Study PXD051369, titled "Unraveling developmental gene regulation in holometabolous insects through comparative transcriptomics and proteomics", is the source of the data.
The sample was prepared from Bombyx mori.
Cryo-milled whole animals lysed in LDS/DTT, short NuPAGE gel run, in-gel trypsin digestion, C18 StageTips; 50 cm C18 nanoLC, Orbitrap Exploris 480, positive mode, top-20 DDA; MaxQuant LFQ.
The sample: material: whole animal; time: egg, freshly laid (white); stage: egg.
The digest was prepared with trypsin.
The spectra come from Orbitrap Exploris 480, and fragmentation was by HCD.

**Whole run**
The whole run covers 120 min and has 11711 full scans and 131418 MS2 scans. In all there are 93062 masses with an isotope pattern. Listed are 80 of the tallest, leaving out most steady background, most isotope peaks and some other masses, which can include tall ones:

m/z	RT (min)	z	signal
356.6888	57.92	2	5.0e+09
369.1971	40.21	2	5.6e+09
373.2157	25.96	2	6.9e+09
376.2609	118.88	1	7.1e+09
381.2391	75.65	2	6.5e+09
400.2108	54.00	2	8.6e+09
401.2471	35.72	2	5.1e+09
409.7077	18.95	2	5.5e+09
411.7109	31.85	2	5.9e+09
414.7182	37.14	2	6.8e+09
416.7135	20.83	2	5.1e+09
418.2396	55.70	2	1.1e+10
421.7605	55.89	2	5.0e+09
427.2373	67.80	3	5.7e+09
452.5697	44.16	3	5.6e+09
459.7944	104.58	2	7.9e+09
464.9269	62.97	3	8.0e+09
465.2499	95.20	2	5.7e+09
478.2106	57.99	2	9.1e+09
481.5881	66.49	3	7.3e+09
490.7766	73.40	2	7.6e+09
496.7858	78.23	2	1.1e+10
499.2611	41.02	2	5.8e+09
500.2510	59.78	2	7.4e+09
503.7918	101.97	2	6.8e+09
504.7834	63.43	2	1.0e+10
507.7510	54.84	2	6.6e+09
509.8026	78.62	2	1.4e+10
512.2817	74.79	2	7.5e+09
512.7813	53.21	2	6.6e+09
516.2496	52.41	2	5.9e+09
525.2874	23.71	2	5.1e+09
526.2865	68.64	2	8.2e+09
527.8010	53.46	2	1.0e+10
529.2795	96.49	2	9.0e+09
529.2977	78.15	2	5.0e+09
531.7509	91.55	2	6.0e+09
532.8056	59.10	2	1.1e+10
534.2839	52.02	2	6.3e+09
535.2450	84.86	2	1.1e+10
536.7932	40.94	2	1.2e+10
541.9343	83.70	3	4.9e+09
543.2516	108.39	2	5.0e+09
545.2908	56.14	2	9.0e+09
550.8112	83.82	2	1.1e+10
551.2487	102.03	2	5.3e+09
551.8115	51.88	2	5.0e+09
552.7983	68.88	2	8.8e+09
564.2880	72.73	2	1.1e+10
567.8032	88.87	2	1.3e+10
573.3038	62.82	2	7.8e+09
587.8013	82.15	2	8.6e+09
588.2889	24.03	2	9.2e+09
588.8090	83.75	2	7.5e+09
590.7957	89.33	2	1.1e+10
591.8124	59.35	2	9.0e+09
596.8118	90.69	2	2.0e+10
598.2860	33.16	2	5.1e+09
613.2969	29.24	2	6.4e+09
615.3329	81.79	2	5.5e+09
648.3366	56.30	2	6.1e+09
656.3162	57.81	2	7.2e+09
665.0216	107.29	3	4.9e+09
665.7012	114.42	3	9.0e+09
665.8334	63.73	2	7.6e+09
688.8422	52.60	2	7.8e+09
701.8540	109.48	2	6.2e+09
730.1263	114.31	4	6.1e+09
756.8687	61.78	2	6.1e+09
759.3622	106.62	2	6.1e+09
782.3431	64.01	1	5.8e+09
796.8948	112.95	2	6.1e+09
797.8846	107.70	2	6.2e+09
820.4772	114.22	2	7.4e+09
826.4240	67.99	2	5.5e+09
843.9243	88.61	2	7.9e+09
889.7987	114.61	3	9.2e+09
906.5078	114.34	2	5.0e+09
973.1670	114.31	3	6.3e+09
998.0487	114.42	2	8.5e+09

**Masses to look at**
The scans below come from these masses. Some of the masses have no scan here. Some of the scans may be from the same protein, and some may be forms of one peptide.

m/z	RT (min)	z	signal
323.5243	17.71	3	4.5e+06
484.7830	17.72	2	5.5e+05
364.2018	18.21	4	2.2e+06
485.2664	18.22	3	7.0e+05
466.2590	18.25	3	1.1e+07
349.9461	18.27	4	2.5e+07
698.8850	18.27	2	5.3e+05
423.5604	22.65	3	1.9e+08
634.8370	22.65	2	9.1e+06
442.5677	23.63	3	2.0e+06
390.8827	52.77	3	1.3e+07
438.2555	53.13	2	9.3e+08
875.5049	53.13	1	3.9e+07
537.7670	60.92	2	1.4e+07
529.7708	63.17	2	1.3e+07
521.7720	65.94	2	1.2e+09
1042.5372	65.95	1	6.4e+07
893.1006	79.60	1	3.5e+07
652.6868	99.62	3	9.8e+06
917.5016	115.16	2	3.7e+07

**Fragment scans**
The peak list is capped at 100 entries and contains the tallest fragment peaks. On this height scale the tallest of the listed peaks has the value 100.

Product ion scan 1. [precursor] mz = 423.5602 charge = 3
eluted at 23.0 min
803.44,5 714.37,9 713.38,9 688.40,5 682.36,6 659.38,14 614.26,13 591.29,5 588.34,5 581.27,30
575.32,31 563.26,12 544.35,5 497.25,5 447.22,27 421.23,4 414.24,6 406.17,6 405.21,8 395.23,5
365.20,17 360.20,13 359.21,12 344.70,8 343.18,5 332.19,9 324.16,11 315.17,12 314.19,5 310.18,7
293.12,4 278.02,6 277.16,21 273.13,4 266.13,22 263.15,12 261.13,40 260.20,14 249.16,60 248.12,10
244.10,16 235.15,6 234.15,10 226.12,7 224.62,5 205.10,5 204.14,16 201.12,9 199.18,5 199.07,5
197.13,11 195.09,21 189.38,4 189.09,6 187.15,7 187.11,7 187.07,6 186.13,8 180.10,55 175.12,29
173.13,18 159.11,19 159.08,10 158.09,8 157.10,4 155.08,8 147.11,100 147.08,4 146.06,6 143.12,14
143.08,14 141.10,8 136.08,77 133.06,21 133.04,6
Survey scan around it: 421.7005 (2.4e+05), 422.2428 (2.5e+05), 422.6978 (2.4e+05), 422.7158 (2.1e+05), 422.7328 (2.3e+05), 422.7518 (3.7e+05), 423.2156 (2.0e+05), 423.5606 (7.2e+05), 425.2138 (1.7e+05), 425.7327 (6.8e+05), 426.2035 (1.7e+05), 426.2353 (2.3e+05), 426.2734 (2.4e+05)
Possible identities:
- HGAVTDIKDQGK	0.99
From: Fibroinase (Q6T9Z7)
Peak identities: y1 147.11; y2-H2O 186.13; y2-NH3 187.11; b2 195.09; y2 204.14; b5-H2O++ 224.62; b3-H2O 248.12; b3 266.13; y3-H2O 314.19; y3-NH3 315.17; y3 332.19; y6++ 344.70; b4 365.20; y4 447.22; b6-H2O 563.26; y5 575.32; b6 581.27; y6 688.40; y7 803.44

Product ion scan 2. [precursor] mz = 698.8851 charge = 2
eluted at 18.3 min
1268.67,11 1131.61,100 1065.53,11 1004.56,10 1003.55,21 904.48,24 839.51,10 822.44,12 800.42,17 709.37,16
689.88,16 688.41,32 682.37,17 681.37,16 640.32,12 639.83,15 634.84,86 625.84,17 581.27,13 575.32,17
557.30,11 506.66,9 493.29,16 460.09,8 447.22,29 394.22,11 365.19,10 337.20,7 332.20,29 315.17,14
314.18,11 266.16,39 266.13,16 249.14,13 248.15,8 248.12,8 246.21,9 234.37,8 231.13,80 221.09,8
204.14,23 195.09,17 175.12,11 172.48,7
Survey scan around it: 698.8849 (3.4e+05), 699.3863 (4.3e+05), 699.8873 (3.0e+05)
Relative to scan 1, the neutral mass is about 128.10 Da heavier. Shared peaks include scan 1's y2, y3, y4, y5 and y6. Moved by the same mass: scan 1's b3 to 394.22 (b4 here), b4 to 493.29 (b5 here), b6 to 709.37 (b7 here).
Possible identities:
- KHGAVTDIKDQGK	0.99
From: Fibroinase (Q6T9Z7)
Peak identities: internal-HG 195.09; y2 204.14; b2-H2O 248.15; b2-NH3 249.14; internal-HGA 266.13; b2 266.16; y3-H2O 314.18; y3-NH3 315.17; y3 332.20; internal-HGAV 365.19; b4 394.22; y4 447.22; b5 493.29; y5-H2O 557.30; y5 575.32; b12++ 625.84; y12++ 634.84; y6 688.41; p-H2O++ 689.88; b7 709.37; b8 822.44; y8 904.48; y9 1003.55; y11 1131.61; y12 1268.67

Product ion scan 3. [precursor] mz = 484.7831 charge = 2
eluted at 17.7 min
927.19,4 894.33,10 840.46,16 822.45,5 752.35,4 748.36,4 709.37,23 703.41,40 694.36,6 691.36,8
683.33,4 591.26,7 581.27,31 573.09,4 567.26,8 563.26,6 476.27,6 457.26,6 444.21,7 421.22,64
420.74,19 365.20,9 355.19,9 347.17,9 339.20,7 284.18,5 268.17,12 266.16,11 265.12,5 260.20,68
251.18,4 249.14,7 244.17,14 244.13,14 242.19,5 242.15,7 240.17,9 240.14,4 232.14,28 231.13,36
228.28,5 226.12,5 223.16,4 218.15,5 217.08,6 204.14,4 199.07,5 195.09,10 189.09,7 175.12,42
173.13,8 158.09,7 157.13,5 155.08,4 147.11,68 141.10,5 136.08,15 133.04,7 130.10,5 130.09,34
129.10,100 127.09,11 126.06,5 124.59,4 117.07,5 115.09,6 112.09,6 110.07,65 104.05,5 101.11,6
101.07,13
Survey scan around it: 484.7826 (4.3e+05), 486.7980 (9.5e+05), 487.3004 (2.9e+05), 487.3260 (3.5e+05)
Relative to scan 2, this peptide measures about 428.20 Da lighter. Shared peaks include scan 2's b2, b7 and b8. Moved by the same mass, divided by the ion's charge: that scan's y5 to 147.11 (y1 here), y6 to 260.20 (y2 here), y11 to 703.41 (y7 here), y12 to 840.46 (y8 here), y12++ to 420.74 (y8++ here).
Possible identities:
- KHGAVTDIK	0.98
From: Fibroinase (Q6T9Z7)
Peak identities: a1 101.11; immonium H 110.07; y1-H2O 129.10; y1-NH3 130.09; y1 147.11; y2-H2O 242.19; b2-NH3 249.14; y2 260.20; b2 266.16; b7++ 355.19; internal-HGAV 365.20; y8++ 420.74; p-NH3++ 476.27; b7-H2O 691.36; y7 703.41; b7 709.37; b8 822.45; y8 840.46

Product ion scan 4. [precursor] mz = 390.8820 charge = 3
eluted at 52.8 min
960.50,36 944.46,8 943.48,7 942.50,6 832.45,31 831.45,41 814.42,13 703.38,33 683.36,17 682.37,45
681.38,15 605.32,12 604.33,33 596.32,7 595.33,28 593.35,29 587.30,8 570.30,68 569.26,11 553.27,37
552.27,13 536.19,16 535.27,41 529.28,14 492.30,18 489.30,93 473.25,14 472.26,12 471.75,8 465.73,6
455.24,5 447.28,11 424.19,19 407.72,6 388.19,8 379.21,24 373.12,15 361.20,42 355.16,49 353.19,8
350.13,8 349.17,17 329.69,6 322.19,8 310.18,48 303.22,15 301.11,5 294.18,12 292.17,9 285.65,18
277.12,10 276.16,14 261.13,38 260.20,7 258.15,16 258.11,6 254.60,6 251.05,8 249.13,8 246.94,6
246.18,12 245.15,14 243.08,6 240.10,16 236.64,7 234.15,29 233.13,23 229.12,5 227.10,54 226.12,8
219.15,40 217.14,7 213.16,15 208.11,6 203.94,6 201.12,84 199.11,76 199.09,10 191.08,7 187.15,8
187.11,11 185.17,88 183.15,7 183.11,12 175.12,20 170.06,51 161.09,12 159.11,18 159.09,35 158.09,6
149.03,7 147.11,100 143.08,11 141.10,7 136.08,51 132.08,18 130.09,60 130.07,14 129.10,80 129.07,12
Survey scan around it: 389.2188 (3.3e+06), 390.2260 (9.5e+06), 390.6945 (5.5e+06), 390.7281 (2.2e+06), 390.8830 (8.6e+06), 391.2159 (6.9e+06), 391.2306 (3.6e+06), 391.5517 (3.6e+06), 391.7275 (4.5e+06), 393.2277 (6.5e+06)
Possible identities:
- LPEQVDWRK	0.99
From: Fibroinase (Q6T9Z7)
Peak identities: y1-H2O 129.10; y1-NH3 130.09; y1 147.11; immonium W 159.09; a2 183.15; y3-NH3++ 236.64; y3++ 245.15; y2 303.22; y8+++ 353.19; internal-PEQ 355.16; y6-NH3++ 407.72; y7-H2O++ 471.75; y3-NH3 472.26; y3 489.30; y8++ 529.28; internal-PEQVD 569.26; y4-NH3 587.30; y4 604.33; y5 703.38; y6-NH3 814.42; y6 831.45; y7-H2O 942.50; y7-NH3 943.48; y7 960.50

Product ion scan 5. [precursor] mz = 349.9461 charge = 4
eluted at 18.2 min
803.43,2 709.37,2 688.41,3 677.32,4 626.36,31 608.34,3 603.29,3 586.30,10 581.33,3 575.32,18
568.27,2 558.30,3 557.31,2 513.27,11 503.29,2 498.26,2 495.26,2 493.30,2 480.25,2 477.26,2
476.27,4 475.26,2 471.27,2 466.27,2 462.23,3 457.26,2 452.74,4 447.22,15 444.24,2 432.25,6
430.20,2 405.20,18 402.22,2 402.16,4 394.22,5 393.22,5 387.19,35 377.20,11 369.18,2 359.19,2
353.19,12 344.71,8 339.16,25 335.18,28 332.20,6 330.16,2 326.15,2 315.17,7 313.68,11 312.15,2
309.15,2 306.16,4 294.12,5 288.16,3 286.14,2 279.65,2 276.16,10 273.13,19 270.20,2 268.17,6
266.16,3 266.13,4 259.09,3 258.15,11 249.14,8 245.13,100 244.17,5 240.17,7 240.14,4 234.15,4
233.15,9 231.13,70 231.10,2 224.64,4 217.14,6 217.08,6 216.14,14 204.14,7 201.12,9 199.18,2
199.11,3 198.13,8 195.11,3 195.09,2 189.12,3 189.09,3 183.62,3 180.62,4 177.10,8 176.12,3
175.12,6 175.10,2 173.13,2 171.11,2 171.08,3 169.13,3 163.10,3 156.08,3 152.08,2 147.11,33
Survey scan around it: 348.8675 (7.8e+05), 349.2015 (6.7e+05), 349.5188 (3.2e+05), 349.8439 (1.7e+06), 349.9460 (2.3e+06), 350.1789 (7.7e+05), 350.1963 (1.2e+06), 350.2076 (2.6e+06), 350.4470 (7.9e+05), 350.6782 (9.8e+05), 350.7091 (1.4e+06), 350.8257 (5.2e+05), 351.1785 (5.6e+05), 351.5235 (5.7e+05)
The same neutral mass as scan 2, at another charge and at about the same time. The peaks in common include that scan's b4, b5, b7, y2, y3, y4, y5 and y6.
Possible identities:
- KHGAVTDIKDQGK	0.99
From: Fibroinase (Q6T9Z7)
Peak identities: y1 147.11; y2 204.14; b2-NH3 249.14; b2 266.16; y5-NH3++ 279.65; y5++ 288.16; b3-NH3 306.16; y3-NH3 315.17; y3 332.20; y9+++ 335.18; y6++ 344.71; b4-NH3 377.20; internal-AVTD 387.19; y7-H2O++ 393.22; b4 394.22; y7++ 402.22; y4-NH3 430.20; y4 447.22; y8++ 452.74; b5-NH3 476.27; b5 493.30; y5-H2O 557.31; y5-NH3 558.30; y5 575.32; y6 688.41; b7 709.37; y7 803.43

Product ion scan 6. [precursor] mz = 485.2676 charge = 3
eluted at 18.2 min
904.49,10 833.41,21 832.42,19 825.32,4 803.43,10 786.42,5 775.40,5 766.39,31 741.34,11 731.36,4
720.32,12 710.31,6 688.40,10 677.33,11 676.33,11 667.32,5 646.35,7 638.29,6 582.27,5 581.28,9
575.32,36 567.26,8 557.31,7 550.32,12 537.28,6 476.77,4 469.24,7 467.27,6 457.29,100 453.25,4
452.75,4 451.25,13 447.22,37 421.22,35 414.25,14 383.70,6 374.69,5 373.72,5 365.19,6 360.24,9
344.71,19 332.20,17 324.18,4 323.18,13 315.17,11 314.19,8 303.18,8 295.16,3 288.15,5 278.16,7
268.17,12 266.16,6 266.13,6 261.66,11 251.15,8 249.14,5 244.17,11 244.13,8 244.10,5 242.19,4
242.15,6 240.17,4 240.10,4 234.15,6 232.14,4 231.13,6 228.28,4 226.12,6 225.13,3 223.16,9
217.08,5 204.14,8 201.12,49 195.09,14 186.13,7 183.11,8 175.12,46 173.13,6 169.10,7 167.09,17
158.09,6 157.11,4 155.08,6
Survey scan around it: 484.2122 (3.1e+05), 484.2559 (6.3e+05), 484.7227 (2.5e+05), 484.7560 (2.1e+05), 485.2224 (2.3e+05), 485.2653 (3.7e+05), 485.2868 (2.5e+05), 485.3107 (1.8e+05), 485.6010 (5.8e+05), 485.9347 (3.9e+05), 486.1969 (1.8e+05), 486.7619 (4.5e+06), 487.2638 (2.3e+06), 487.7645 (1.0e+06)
Against scan 2, the neutral mass is about 57.03 Da heavier. Shared peaks include scan 2's y2, y3, y4, y5, y6 and y8. Moved by the same mass: scan 2's b2 to 323.18, b4 to 451.25, b5 to 550.32, b7 to 766.39.
Possible identities:
- K[Carbamidomethyl]HGAVTDIKDQGK	0.55
- KH[Carbamidomethyl]GAVTDIKDQGK	0.10
- [Carbamidomethyl]-KHGAVTDIKDQGK	0.05
The peaks do not settle the modification site.
From: Fibroinase (Q6T9Z7), if the peptide is right
Peak identities for the leading candidate: y2-H2O 186.13; y2 204.14; b4++ 226.12; internal-HGA 266.13; y3-H2O 314.19; y3-NH3 315.17; b2 323.18; y3 332.20; y6++ 344.71; b7-H2O++ 374.69; b7++ 383.70; y4 447.22; b4 451.25; y8++ 452.75; y8++ isotope 453.25; b5 550.32; y5-H2O 557.31; y5 575.32; y6 688.40; b7 766.39; y7-NH3 786.42; y7 803.43; y8 904.49

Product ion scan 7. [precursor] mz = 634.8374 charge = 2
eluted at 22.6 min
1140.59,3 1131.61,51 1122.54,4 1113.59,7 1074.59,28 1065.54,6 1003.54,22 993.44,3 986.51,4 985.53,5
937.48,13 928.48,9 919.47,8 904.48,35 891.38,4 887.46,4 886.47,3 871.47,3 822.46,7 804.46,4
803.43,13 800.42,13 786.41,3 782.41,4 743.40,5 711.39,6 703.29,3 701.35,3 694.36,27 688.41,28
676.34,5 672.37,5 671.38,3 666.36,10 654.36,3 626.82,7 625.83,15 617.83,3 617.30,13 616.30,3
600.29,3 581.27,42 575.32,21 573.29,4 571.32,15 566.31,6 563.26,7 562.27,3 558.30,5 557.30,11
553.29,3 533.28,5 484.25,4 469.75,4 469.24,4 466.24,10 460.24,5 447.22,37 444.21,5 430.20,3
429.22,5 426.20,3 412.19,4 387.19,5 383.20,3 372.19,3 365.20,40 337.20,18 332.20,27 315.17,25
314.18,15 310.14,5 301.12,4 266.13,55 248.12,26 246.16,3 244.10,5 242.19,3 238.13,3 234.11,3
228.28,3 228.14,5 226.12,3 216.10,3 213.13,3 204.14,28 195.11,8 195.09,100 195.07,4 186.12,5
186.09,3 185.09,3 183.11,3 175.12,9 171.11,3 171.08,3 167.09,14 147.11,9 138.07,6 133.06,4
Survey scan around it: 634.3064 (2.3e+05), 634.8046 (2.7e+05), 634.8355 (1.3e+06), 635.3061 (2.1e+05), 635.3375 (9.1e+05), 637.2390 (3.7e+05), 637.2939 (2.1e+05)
Same neutral mass as scan 1, in a different charge state and at about the same time. The peaks in common include that scan's b6, y1, y2, y3, y4, y5, y6 and y7.
Possible identities:
- HGAVTDIKDQGK	0.99
From: Fibroinase (Q6T9Z7)
Peak identities: y1 147.11; a2 167.09; internal-AV 171.11; internal-QG 186.09; y2-H2O 186.12; b2 195.09; y2 204.14; internal-DQ-CO 216.10; internal-GAV 228.14; a3 238.13; internal-IK 242.19; internal-DQ 244.10; b3-H2O 248.12; b3 266.13; internal-DQG 301.12; y3-H2O 314.18; y3-NH3 315.17; y3 332.20; a4 337.20; b4 365.20; internal-AVTD 387.19; y4-NH3 430.20; y4 447.22; b9-H2O++ 460.24; b5 466.24; b9++ 469.24; b9++ isotope 469.75; b10++ 533.28; y5-H2O 557.30; y5-NH3 558.30; b6-H2O 563.26; y11++ 566.31; y5 575.32; b6 581.27; p-H2O++ 625.83; a7 666.36; y6-NH3 671.38; b7-H2O 676.34; y6 688.41; b7 694.36; y7-NH3 786.41; y7 803.43; b8 822.46; y8-H2O 886.47; y8-NH3 887.46; y8 904.48; b9-H2O 919.47; b9 937.48; y9-H2O 985.53; y9-NH3 986.51; y9 1003.54; b10 1065.54; y10 1074.59; y11-H2O 1113.59; y11 1131.61

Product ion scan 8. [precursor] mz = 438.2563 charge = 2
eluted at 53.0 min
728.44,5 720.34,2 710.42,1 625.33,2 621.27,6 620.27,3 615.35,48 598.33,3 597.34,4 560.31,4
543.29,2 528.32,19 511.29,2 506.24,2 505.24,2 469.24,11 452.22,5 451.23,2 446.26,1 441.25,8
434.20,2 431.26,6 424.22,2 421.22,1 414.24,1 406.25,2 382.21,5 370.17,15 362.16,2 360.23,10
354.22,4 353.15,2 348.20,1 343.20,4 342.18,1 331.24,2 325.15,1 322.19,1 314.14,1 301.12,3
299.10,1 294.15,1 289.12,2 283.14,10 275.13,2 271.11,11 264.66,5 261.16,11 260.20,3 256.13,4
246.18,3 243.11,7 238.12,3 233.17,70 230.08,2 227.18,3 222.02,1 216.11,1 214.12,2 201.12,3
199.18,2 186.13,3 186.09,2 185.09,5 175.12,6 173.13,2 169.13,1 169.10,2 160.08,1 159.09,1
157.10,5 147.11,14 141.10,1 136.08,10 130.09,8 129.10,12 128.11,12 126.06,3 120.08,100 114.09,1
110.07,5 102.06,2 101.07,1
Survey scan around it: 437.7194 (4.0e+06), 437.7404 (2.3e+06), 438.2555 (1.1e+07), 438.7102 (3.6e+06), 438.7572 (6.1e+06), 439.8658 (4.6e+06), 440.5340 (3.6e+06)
Possible identities:
- FISPANVK	0.99
From: Fibroinase (Q6T9Z7)
Peak identities: immonium F 120.08; y1-H2O 129.10; y1-NH3 130.09; internal-PA-CO 141.10; y1 147.11; internal-SP-CO 157.10; internal-PA 169.10; internal-IS-CO 173.13; internal-SP 185.09; internal-AN 186.09; internal-NV-CO 186.13; internal-IS 201.12; internal-NV 214.12; a2 233.17; internal-SPA-H2O 238.12; y2 246.18; internal-SPA 256.13; b2 261.16; y5++ 264.66; internal-PAN 283.14; y3-NH3 343.20; b3 348.20; y3 360.23; internal-SPAN 370.17; internal-PANV 382.21; y4 431.26; y5-NH3 511.29; y5 528.32; y6-H2O 597.34; y6 615.35; y7-H2O 710.42; y7 728.44

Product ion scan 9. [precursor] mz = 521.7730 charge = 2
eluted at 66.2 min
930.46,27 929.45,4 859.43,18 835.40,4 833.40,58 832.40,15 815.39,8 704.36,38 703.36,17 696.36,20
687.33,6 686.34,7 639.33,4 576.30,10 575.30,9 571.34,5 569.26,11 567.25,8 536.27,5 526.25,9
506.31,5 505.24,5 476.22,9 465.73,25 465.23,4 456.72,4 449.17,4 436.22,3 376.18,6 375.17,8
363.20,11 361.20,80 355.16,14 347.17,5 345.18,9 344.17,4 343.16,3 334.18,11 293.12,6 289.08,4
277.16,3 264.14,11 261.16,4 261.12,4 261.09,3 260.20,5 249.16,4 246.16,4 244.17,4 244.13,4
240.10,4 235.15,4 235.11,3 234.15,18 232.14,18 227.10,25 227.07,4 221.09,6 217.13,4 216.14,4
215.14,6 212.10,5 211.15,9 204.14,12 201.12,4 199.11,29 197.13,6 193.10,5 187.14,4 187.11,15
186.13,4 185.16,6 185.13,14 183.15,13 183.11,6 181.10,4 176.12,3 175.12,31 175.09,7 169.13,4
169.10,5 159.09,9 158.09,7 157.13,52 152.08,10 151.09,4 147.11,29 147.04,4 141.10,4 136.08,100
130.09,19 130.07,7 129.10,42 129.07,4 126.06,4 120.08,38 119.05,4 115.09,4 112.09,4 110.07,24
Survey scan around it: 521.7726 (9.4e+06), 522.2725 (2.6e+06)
Compared with scan 4, the neutral mass is about 128.09 Da lighter. Shifted by that mass: that scan's y2 to 175.12 (y1 here), y3 to 361.20 (y2 here), y4 to 476.22 (y3 here), y5 to 575.30 (y4 here), y6 to 703.36 (y5 here).
Possible identities:
- LPEQVDWR	0.99
From: Fibroinase (Q6T9Z7)
Peak identities: immonium R-NH3 112.09; y1-NH3 158.09; immonium W 159.09; y1 175.12; y1 isotope 176.12; a2 183.15; b2 211.15; y2-NH3 344.17; y2 361.20; y7-NH3++ 456.72; y7++ 465.23; y3 476.22; y4 575.30; y5 703.36; y6 832.40; y7 929.45

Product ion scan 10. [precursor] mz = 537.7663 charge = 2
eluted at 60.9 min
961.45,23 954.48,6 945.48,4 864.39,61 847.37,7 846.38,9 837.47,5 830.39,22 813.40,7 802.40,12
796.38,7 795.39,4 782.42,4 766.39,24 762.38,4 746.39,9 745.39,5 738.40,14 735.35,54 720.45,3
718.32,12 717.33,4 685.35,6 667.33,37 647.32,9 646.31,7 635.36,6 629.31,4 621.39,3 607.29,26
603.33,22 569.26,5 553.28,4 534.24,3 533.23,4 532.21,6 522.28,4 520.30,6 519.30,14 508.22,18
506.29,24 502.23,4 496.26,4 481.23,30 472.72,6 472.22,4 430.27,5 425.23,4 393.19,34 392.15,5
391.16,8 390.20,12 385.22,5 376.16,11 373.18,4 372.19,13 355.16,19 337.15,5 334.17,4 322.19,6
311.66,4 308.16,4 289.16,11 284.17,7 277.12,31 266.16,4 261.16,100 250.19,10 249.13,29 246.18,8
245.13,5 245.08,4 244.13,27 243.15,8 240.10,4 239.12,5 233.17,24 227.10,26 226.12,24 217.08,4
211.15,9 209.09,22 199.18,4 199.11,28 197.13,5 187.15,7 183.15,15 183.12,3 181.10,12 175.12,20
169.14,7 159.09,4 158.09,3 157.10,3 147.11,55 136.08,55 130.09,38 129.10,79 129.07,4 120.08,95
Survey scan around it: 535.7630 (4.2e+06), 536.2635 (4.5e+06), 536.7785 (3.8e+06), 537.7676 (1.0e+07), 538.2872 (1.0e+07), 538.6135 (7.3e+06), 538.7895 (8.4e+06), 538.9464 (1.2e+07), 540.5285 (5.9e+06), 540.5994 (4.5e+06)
Relative to scan 9, the neutral mass is about 31.99 Da heavier. The peaks in common include that scan's b2 and y1. Moved by the same mass: scan 9's y2 to 393.19, y3 to 508.22, y4 to 607.29, y5 to 735.35, y6 to 864.39.
Possible identities:
- LPEQVDW[Dioxidation]R	0.90
From: Fibroinase (Q6T9Z7)
Peak identities: y1-NH3 158.09; immonium W 159.09; y1 175.12; a2 183.15; b2 211.15; internal-PEQ-H2O 337.15; internal-PEQ 355.16; y2-NH3 376.16; y2 393.19; y7-H2O++ 472.22; y7-NH3++ 472.72; y7++ 481.23; y3 508.22; internal-PEQVD 569.26; y4 607.29; y5-H2O 717.33; y5-NH3 718.32; y5 735.35; y6-H2O 846.38; y6-NH3 847.37; y6 864.39; y7 961.45

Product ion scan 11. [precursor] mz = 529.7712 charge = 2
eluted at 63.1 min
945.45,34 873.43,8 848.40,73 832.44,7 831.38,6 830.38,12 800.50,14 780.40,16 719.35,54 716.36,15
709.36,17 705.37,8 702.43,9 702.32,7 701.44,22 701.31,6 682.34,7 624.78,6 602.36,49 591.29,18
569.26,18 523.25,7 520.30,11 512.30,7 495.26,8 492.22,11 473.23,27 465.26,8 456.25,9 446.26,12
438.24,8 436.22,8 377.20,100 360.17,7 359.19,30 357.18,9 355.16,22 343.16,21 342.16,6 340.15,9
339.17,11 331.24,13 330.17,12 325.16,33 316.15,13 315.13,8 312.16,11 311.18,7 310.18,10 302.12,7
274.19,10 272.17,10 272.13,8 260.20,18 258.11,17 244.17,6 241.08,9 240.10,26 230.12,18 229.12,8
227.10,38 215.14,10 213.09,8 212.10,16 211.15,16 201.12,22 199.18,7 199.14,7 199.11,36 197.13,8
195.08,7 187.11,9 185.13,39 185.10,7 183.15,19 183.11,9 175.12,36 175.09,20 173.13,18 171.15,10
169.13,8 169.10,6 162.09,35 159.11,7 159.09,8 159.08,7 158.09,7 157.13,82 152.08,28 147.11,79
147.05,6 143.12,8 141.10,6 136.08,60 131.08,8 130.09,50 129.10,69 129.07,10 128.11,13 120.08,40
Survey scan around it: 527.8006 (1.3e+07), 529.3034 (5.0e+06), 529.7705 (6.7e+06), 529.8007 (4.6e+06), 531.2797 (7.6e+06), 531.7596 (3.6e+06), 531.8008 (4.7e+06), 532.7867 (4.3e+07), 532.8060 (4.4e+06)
Relative to scan 9, the neutral mass is about 16.00 Da heavier. Recurring here: that scan's b2 and y1. Moved by the same mass: that scan's y2 to 377.20, y3 to 492.22, y4 to 591.29, y5 to 719.35, y6 to 848.40.
Possible identities:
- LPEQVDW[Oxidation]R	0.90
From: Fibroinase (Q6T9Z7)
Peak identities: y1-NH3 158.09; immonium W 159.09; y1 175.12; a2 183.15; b2 211.15; internal-EQV-H2O 339.17; internal-QVD 343.16; internal-PEQ 355.16; internal-EQV 357.18; y2-H2O 359.19; y2-NH3 360.17; y2 377.20; y7++ 473.23; y3 492.22; internal-PEQVD 569.26; y4 591.29; b6 682.34; y5-NH3 702.32; y5 719.35; y6-H2O 830.38; y6-NH3 831.38; y6 848.40; y7 945.45

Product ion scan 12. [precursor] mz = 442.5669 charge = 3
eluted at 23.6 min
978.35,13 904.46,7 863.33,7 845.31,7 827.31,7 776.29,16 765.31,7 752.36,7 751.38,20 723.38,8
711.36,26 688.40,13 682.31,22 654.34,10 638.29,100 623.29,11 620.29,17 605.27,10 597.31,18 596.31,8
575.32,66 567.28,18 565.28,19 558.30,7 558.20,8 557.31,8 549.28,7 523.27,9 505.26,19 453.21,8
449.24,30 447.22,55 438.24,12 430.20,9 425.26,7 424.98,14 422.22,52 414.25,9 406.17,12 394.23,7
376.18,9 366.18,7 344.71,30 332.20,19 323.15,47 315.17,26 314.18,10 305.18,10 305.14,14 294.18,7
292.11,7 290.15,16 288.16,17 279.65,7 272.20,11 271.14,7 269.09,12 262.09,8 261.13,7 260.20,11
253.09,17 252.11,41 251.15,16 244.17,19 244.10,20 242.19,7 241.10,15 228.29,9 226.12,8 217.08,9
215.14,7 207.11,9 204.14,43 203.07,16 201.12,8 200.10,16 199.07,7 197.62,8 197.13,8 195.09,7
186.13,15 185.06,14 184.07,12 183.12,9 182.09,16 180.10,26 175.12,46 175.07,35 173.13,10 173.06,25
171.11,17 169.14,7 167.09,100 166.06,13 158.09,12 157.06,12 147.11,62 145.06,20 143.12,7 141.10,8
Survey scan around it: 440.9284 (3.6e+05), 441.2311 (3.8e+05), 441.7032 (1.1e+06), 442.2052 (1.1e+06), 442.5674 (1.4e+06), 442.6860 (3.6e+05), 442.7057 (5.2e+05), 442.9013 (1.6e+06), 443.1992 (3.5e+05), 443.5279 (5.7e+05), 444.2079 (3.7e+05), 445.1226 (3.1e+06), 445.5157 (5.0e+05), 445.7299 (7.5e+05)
Relative to scan 7, this peptide measures about 57.02 Da heavier. The peaks in common include that scan's y1, y2, y3, y4, y5 and y6. Shifted by that mass: that scan's b2 to 252.11, b3 to 323.15, b4 to 422.22, b5 to 523.27, b6 to 638.29.
Possible identities:
- H[Carbamidomethyl]GAVTDIKDQGK	0.80
- [Carbamidomethyl]-HGAVTDIKDQGK	0.10
The peaks do not settle the modification site.
From: Fibroinase (Q6T9Z7)
Peak identities for the leading candidate: internal-AV-CO 143.12; y1 147.11; a1 167.09; internal-AV 171.11; internal-VT-CO 173.13; internal-VT-H2O 183.12; y2-H2O 186.13; internal-TD-H2O 199.07; internal-VT 201.12; y2 204.14; internal-TD 217.08; internal-IK 242.19; internal-DQ 244.10; b2 252.11; y5-NH3++ 279.65; y5++ 288.16; b3-H2O 305.14; y3-H2O 314.18; y3-NH3 315.17; b3 323.15; y3 332.20; y6++ 344.71; a4 394.23; b4 422.22; y4-NH3 430.20; y4 447.22; b5-H2O 505.26; b5 523.27; y5-H2O 557.31; y5-NH3 558.30; y5 575.32; b6-H2O 620.29; b6 638.29; y6 688.40; b7 751.38

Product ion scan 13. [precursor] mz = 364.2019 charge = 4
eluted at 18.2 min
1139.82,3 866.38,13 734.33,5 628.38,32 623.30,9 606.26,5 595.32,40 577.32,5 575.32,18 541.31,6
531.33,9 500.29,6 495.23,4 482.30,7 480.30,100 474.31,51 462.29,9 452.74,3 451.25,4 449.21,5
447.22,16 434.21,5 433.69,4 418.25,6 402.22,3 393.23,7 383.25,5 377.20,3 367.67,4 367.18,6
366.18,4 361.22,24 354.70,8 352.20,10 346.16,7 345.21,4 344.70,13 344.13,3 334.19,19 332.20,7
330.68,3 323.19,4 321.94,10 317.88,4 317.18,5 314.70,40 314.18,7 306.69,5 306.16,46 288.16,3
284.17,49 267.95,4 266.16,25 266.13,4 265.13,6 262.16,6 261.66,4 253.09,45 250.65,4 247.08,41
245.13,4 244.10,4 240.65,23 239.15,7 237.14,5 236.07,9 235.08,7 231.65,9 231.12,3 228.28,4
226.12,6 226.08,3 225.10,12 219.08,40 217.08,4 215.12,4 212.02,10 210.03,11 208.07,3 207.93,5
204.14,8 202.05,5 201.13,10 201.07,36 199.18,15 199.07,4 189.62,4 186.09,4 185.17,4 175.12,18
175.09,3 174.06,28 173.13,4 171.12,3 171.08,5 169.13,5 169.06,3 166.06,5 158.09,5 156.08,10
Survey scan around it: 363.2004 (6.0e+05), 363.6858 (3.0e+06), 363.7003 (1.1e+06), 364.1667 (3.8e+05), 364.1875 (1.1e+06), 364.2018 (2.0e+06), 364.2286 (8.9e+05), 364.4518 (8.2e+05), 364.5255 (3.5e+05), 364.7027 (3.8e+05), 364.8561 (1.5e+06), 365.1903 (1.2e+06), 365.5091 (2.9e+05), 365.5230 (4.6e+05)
Possible identities:
- K[Carbamidomethyl]HGAVTDIKDQGK	0.20
- KH[Carbamidomethyl]GAVTDIKDQGK	0.15
The peaks do not settle the modification site.
From: Fibroinase (Q6T9Z7), if the peptide is right
Peak identities for the leading candidate: y2 204.14; b4++ 226.12; y5++ 288.16; b2-NH3 306.16; y3-H2O 314.18; b6-H2O++ 317.18; b2 323.19; y3 332.20; y6++ 344.70; y7++ 402.22; b4-NH3 434.21; y4 447.22; b4 451.25; y8++ 452.74; y5 575.32

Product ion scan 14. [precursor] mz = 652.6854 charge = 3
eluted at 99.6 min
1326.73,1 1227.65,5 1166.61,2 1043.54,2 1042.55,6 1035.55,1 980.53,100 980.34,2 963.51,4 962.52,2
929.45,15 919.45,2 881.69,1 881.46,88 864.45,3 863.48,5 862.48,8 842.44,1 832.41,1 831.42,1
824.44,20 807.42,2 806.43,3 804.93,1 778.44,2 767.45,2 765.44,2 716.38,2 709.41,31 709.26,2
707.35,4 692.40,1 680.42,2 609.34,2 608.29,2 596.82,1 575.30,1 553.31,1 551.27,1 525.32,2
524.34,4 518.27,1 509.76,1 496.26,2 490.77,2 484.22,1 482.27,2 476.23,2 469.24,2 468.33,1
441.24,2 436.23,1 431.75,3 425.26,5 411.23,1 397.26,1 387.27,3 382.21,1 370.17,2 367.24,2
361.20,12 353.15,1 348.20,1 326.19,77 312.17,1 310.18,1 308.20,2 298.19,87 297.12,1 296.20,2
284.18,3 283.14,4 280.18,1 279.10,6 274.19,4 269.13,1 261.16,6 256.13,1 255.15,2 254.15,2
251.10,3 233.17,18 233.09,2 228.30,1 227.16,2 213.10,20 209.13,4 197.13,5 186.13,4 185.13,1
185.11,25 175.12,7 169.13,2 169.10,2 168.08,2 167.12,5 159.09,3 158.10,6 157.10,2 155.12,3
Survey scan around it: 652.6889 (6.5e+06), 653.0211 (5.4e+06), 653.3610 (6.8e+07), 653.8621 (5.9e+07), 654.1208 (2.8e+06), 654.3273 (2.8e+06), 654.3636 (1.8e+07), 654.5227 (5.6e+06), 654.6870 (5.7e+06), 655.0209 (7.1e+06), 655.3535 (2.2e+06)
Possible identities:
- FISPANVK[Carbamidomethyl]LPEQVDWR	0.40
From: Fibroinase (Q6T9Z7), if the peptide is right
Peak identities: immonium W 159.09; y1 175.12; a2 233.17; b2 261.16; b3 348.20; y2 361.20; y3 476.23; y4 575.30; y13++ 804.93; y6 832.41; y7 929.45; y8 1042.55; y9 1227.65; y10 1326.73

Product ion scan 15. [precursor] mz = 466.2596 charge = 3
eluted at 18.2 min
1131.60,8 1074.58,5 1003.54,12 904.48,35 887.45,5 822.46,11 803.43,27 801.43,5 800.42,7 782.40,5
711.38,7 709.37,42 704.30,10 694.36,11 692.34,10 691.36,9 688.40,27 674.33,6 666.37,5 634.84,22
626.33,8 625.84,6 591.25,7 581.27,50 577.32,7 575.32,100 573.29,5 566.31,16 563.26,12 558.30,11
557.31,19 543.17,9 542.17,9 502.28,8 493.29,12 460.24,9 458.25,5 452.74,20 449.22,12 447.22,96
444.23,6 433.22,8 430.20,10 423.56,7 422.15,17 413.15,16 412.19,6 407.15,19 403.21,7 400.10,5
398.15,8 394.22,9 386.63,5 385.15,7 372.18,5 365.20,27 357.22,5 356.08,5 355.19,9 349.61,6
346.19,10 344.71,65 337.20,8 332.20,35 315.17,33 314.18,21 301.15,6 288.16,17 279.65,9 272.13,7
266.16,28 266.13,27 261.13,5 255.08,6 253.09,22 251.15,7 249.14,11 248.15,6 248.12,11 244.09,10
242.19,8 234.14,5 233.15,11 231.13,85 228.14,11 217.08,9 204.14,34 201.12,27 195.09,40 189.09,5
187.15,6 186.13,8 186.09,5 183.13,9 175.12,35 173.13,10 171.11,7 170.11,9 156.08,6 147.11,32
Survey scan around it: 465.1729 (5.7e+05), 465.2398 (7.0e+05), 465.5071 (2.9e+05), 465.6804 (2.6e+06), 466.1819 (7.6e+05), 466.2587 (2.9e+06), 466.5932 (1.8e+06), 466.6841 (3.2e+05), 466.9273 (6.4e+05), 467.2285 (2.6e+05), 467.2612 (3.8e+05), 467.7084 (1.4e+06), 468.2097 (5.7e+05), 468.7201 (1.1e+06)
The same neutral mass as scan 2, in a different charge state and at about the same time. The peaks in common include scan 2's y2, y3, y4, y5, y6, y8, y11 and y12++.
Possible identities:
- KHGAVTDIKDQGK	0.99
From: Fibroinase (Q6T9Z7)
Peak identities: y1 147.11; internal-AV 171.11; internal-VT-CO 173.13; internal-QG 186.09; y2-H2O 186.13; internal-TD-CO 189.09; internal-HG 195.09; internal-VT 201.12; y2 204.14; internal-TD 217.08; internal-GAV 228.14; internal-IK 242.19; internal-DQ 244.09; b2-H2O 248.15; b2-NH3 249.14; internal-HGA 266.13; b2 266.16; y5-NH3++ 279.65; y5++ 288.16; y3-H2O 314.18; y3-NH3 315.17; y3 332.20; y6++ 344.71; b7++ 355.19; internal-DIK 357.22; internal-HGAV 365.20; b4 394.22; y12+++ 423.56; y4-NH3 430.20; y8-NH3++ 444.23; y4 447.22; y8++ 452.74; b5 493.29; y9++ 502.28; y5-H2O 557.31; y5-NH3 558.30; y11++ 566.31; y5 575.32; b6-NH3 577.32; b12++ 625.84; b12++ isotope 626.33; y12++ 634.84; y6 688.40; b7-H2O 691.36; b7-NH3 692.34; b7 709.37; y7 803.43; b8 822.46; y8-NH3 887.45; y8 904.48; y11 1131.60

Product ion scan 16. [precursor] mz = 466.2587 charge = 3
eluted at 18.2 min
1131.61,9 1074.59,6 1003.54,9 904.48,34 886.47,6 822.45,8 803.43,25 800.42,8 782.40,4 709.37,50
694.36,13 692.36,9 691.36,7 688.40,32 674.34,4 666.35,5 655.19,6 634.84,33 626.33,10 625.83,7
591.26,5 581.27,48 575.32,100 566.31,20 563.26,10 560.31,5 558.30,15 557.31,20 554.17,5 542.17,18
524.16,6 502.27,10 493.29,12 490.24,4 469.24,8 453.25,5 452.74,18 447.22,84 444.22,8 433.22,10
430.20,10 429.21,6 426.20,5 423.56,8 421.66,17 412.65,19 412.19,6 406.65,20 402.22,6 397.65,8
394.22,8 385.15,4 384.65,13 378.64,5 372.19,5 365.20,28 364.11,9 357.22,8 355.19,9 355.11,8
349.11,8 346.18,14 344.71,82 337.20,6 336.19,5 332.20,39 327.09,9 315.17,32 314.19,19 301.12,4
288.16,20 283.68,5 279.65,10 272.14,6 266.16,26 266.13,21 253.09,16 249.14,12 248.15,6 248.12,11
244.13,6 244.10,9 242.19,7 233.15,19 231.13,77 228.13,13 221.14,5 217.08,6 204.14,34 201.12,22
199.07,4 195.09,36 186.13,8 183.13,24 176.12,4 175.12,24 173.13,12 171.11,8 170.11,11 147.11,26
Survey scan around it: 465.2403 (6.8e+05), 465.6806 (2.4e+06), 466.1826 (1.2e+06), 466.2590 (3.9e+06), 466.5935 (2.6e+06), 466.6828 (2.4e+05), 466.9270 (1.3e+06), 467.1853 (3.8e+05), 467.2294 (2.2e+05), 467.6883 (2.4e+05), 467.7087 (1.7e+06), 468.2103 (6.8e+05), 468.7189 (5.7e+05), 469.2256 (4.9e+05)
The same neutral mass as scan 5, at another charge and at about the same time. The peaks in common include that scan's y4, y5, y5++, y6, y6++, y7, y7++ and y8++.
Possible identities:
- KHGAVTDIKDQGK	0.99
From: Fibroinase (Q6T9Z7)
Peak identities: y1 147.11; internal-AV 171.11; internal-VT-CO 173.13; y2-H2O 186.13; internal-HG 195.09; internal-TD-H2O 199.07; internal-VT 201.12; y2 204.14; internal-TD 217.08; internal-GAV 228.13; internal-IK 242.19; internal-DQ 244.10; internal-KD 244.13; b2-H2O 248.15; b2-NH3 249.14; internal-HGA 266.13; b2 266.16; y5-NH3++ 279.65; y5++ 288.16; internal-DQG 301.12; y3-H2O 314.19; y3-NH3 315.17; y3 332.20; y6-NH3++ 336.19; y6++ 344.71; b7-H2O++ 346.18; b7++ 355.19; internal-DIK 357.22; internal-HGAV 365.20; internal-KDQ 372.19; b4 394.22; y7++ 402.22; y12+++ 423.56; y4-H2O 429.21; y4 447.22; y8++ 452.74; b5 493.29; y9++ 502.27; y5-H2O 557.31; y5-NH3 558.30; y11++ 566.31; y5 575.32; b12++ 625.83; y12-NH3++ 626.33; y12++ 634.84; y6 688.40; b7-H2O 691.36; b7 709.37; y7 803.43; b8 822.45; y8-H2O 886.47; y8 904.48; y9 1003.54; y10 1074.59; y11 1131.61

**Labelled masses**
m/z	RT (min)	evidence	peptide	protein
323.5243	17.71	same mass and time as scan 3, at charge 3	KHGAVTDIK	Fibroinase (Q6T9Z7)
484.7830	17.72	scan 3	KHGAVTDIK	Fibroinase (Q6T9Z7)
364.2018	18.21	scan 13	K[Carbamidomethyl]HGAVTDIKDQGK (only a guess)	Fibroinase (Q6T9Z7), if the peptide is right
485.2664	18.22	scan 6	K[Carbamidomethyl]HGAVTDIKDQGK (uncertain)	Fibroinase (Q6T9Z7), if the peptide is right
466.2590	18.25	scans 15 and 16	KHGAVTDIKDQGK	Fibroinase (Q6T9Z7)
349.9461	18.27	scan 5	KHGAVTDIKDQGK	Fibroinase (Q6T9Z7)
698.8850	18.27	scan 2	KHGAVTDIKDQGK	Fibroinase (Q6T9Z7)
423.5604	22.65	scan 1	HGAVTDIKDQGK	Fibroinase (Q6T9Z7)
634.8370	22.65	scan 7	HGAVTDIKDQGK	Fibroinase (Q6T9Z7)
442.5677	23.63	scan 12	H[Carbamidomethyl]GAVTDIKDQGK (site uncertain)	Fibroinase (Q6T9Z7)
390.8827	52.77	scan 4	LPEQVDWRK	Fibroinase (Q6T9Z7)
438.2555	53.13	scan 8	FISPANVK	Fibroinase (Q6T9Z7)
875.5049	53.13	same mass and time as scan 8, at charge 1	FISPANVK	Fibroinase (Q6T9Z7)
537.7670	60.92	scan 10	LPEQVDW[Dioxidation]R	Fibroinase (Q6T9Z7)
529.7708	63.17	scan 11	LPEQVDW[Oxidation]R	Fibroinase (Q6T9Z7)
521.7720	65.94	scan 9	LPEQVDWR	Fibroinase (Q6T9Z7)
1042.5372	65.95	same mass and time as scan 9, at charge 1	LPEQVDWR	Fibroinase (Q6T9Z7)
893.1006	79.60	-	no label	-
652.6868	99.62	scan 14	FISPANVK[Carbamidomethyl]LPEQVDWR (only a guess)	Fibroinase (Q6T9Z7), if the peptide is right
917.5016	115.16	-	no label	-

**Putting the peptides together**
- Scans 1, 2, 3, 4, 5, 7, 8, 9, 10, 11, 12, 15 and 16: 6 peptides of Fibroinase (Q6T9Z7). These scans cover residues 116-144 of its 341 residues. Scans 6, 13 and 14 may belong here too.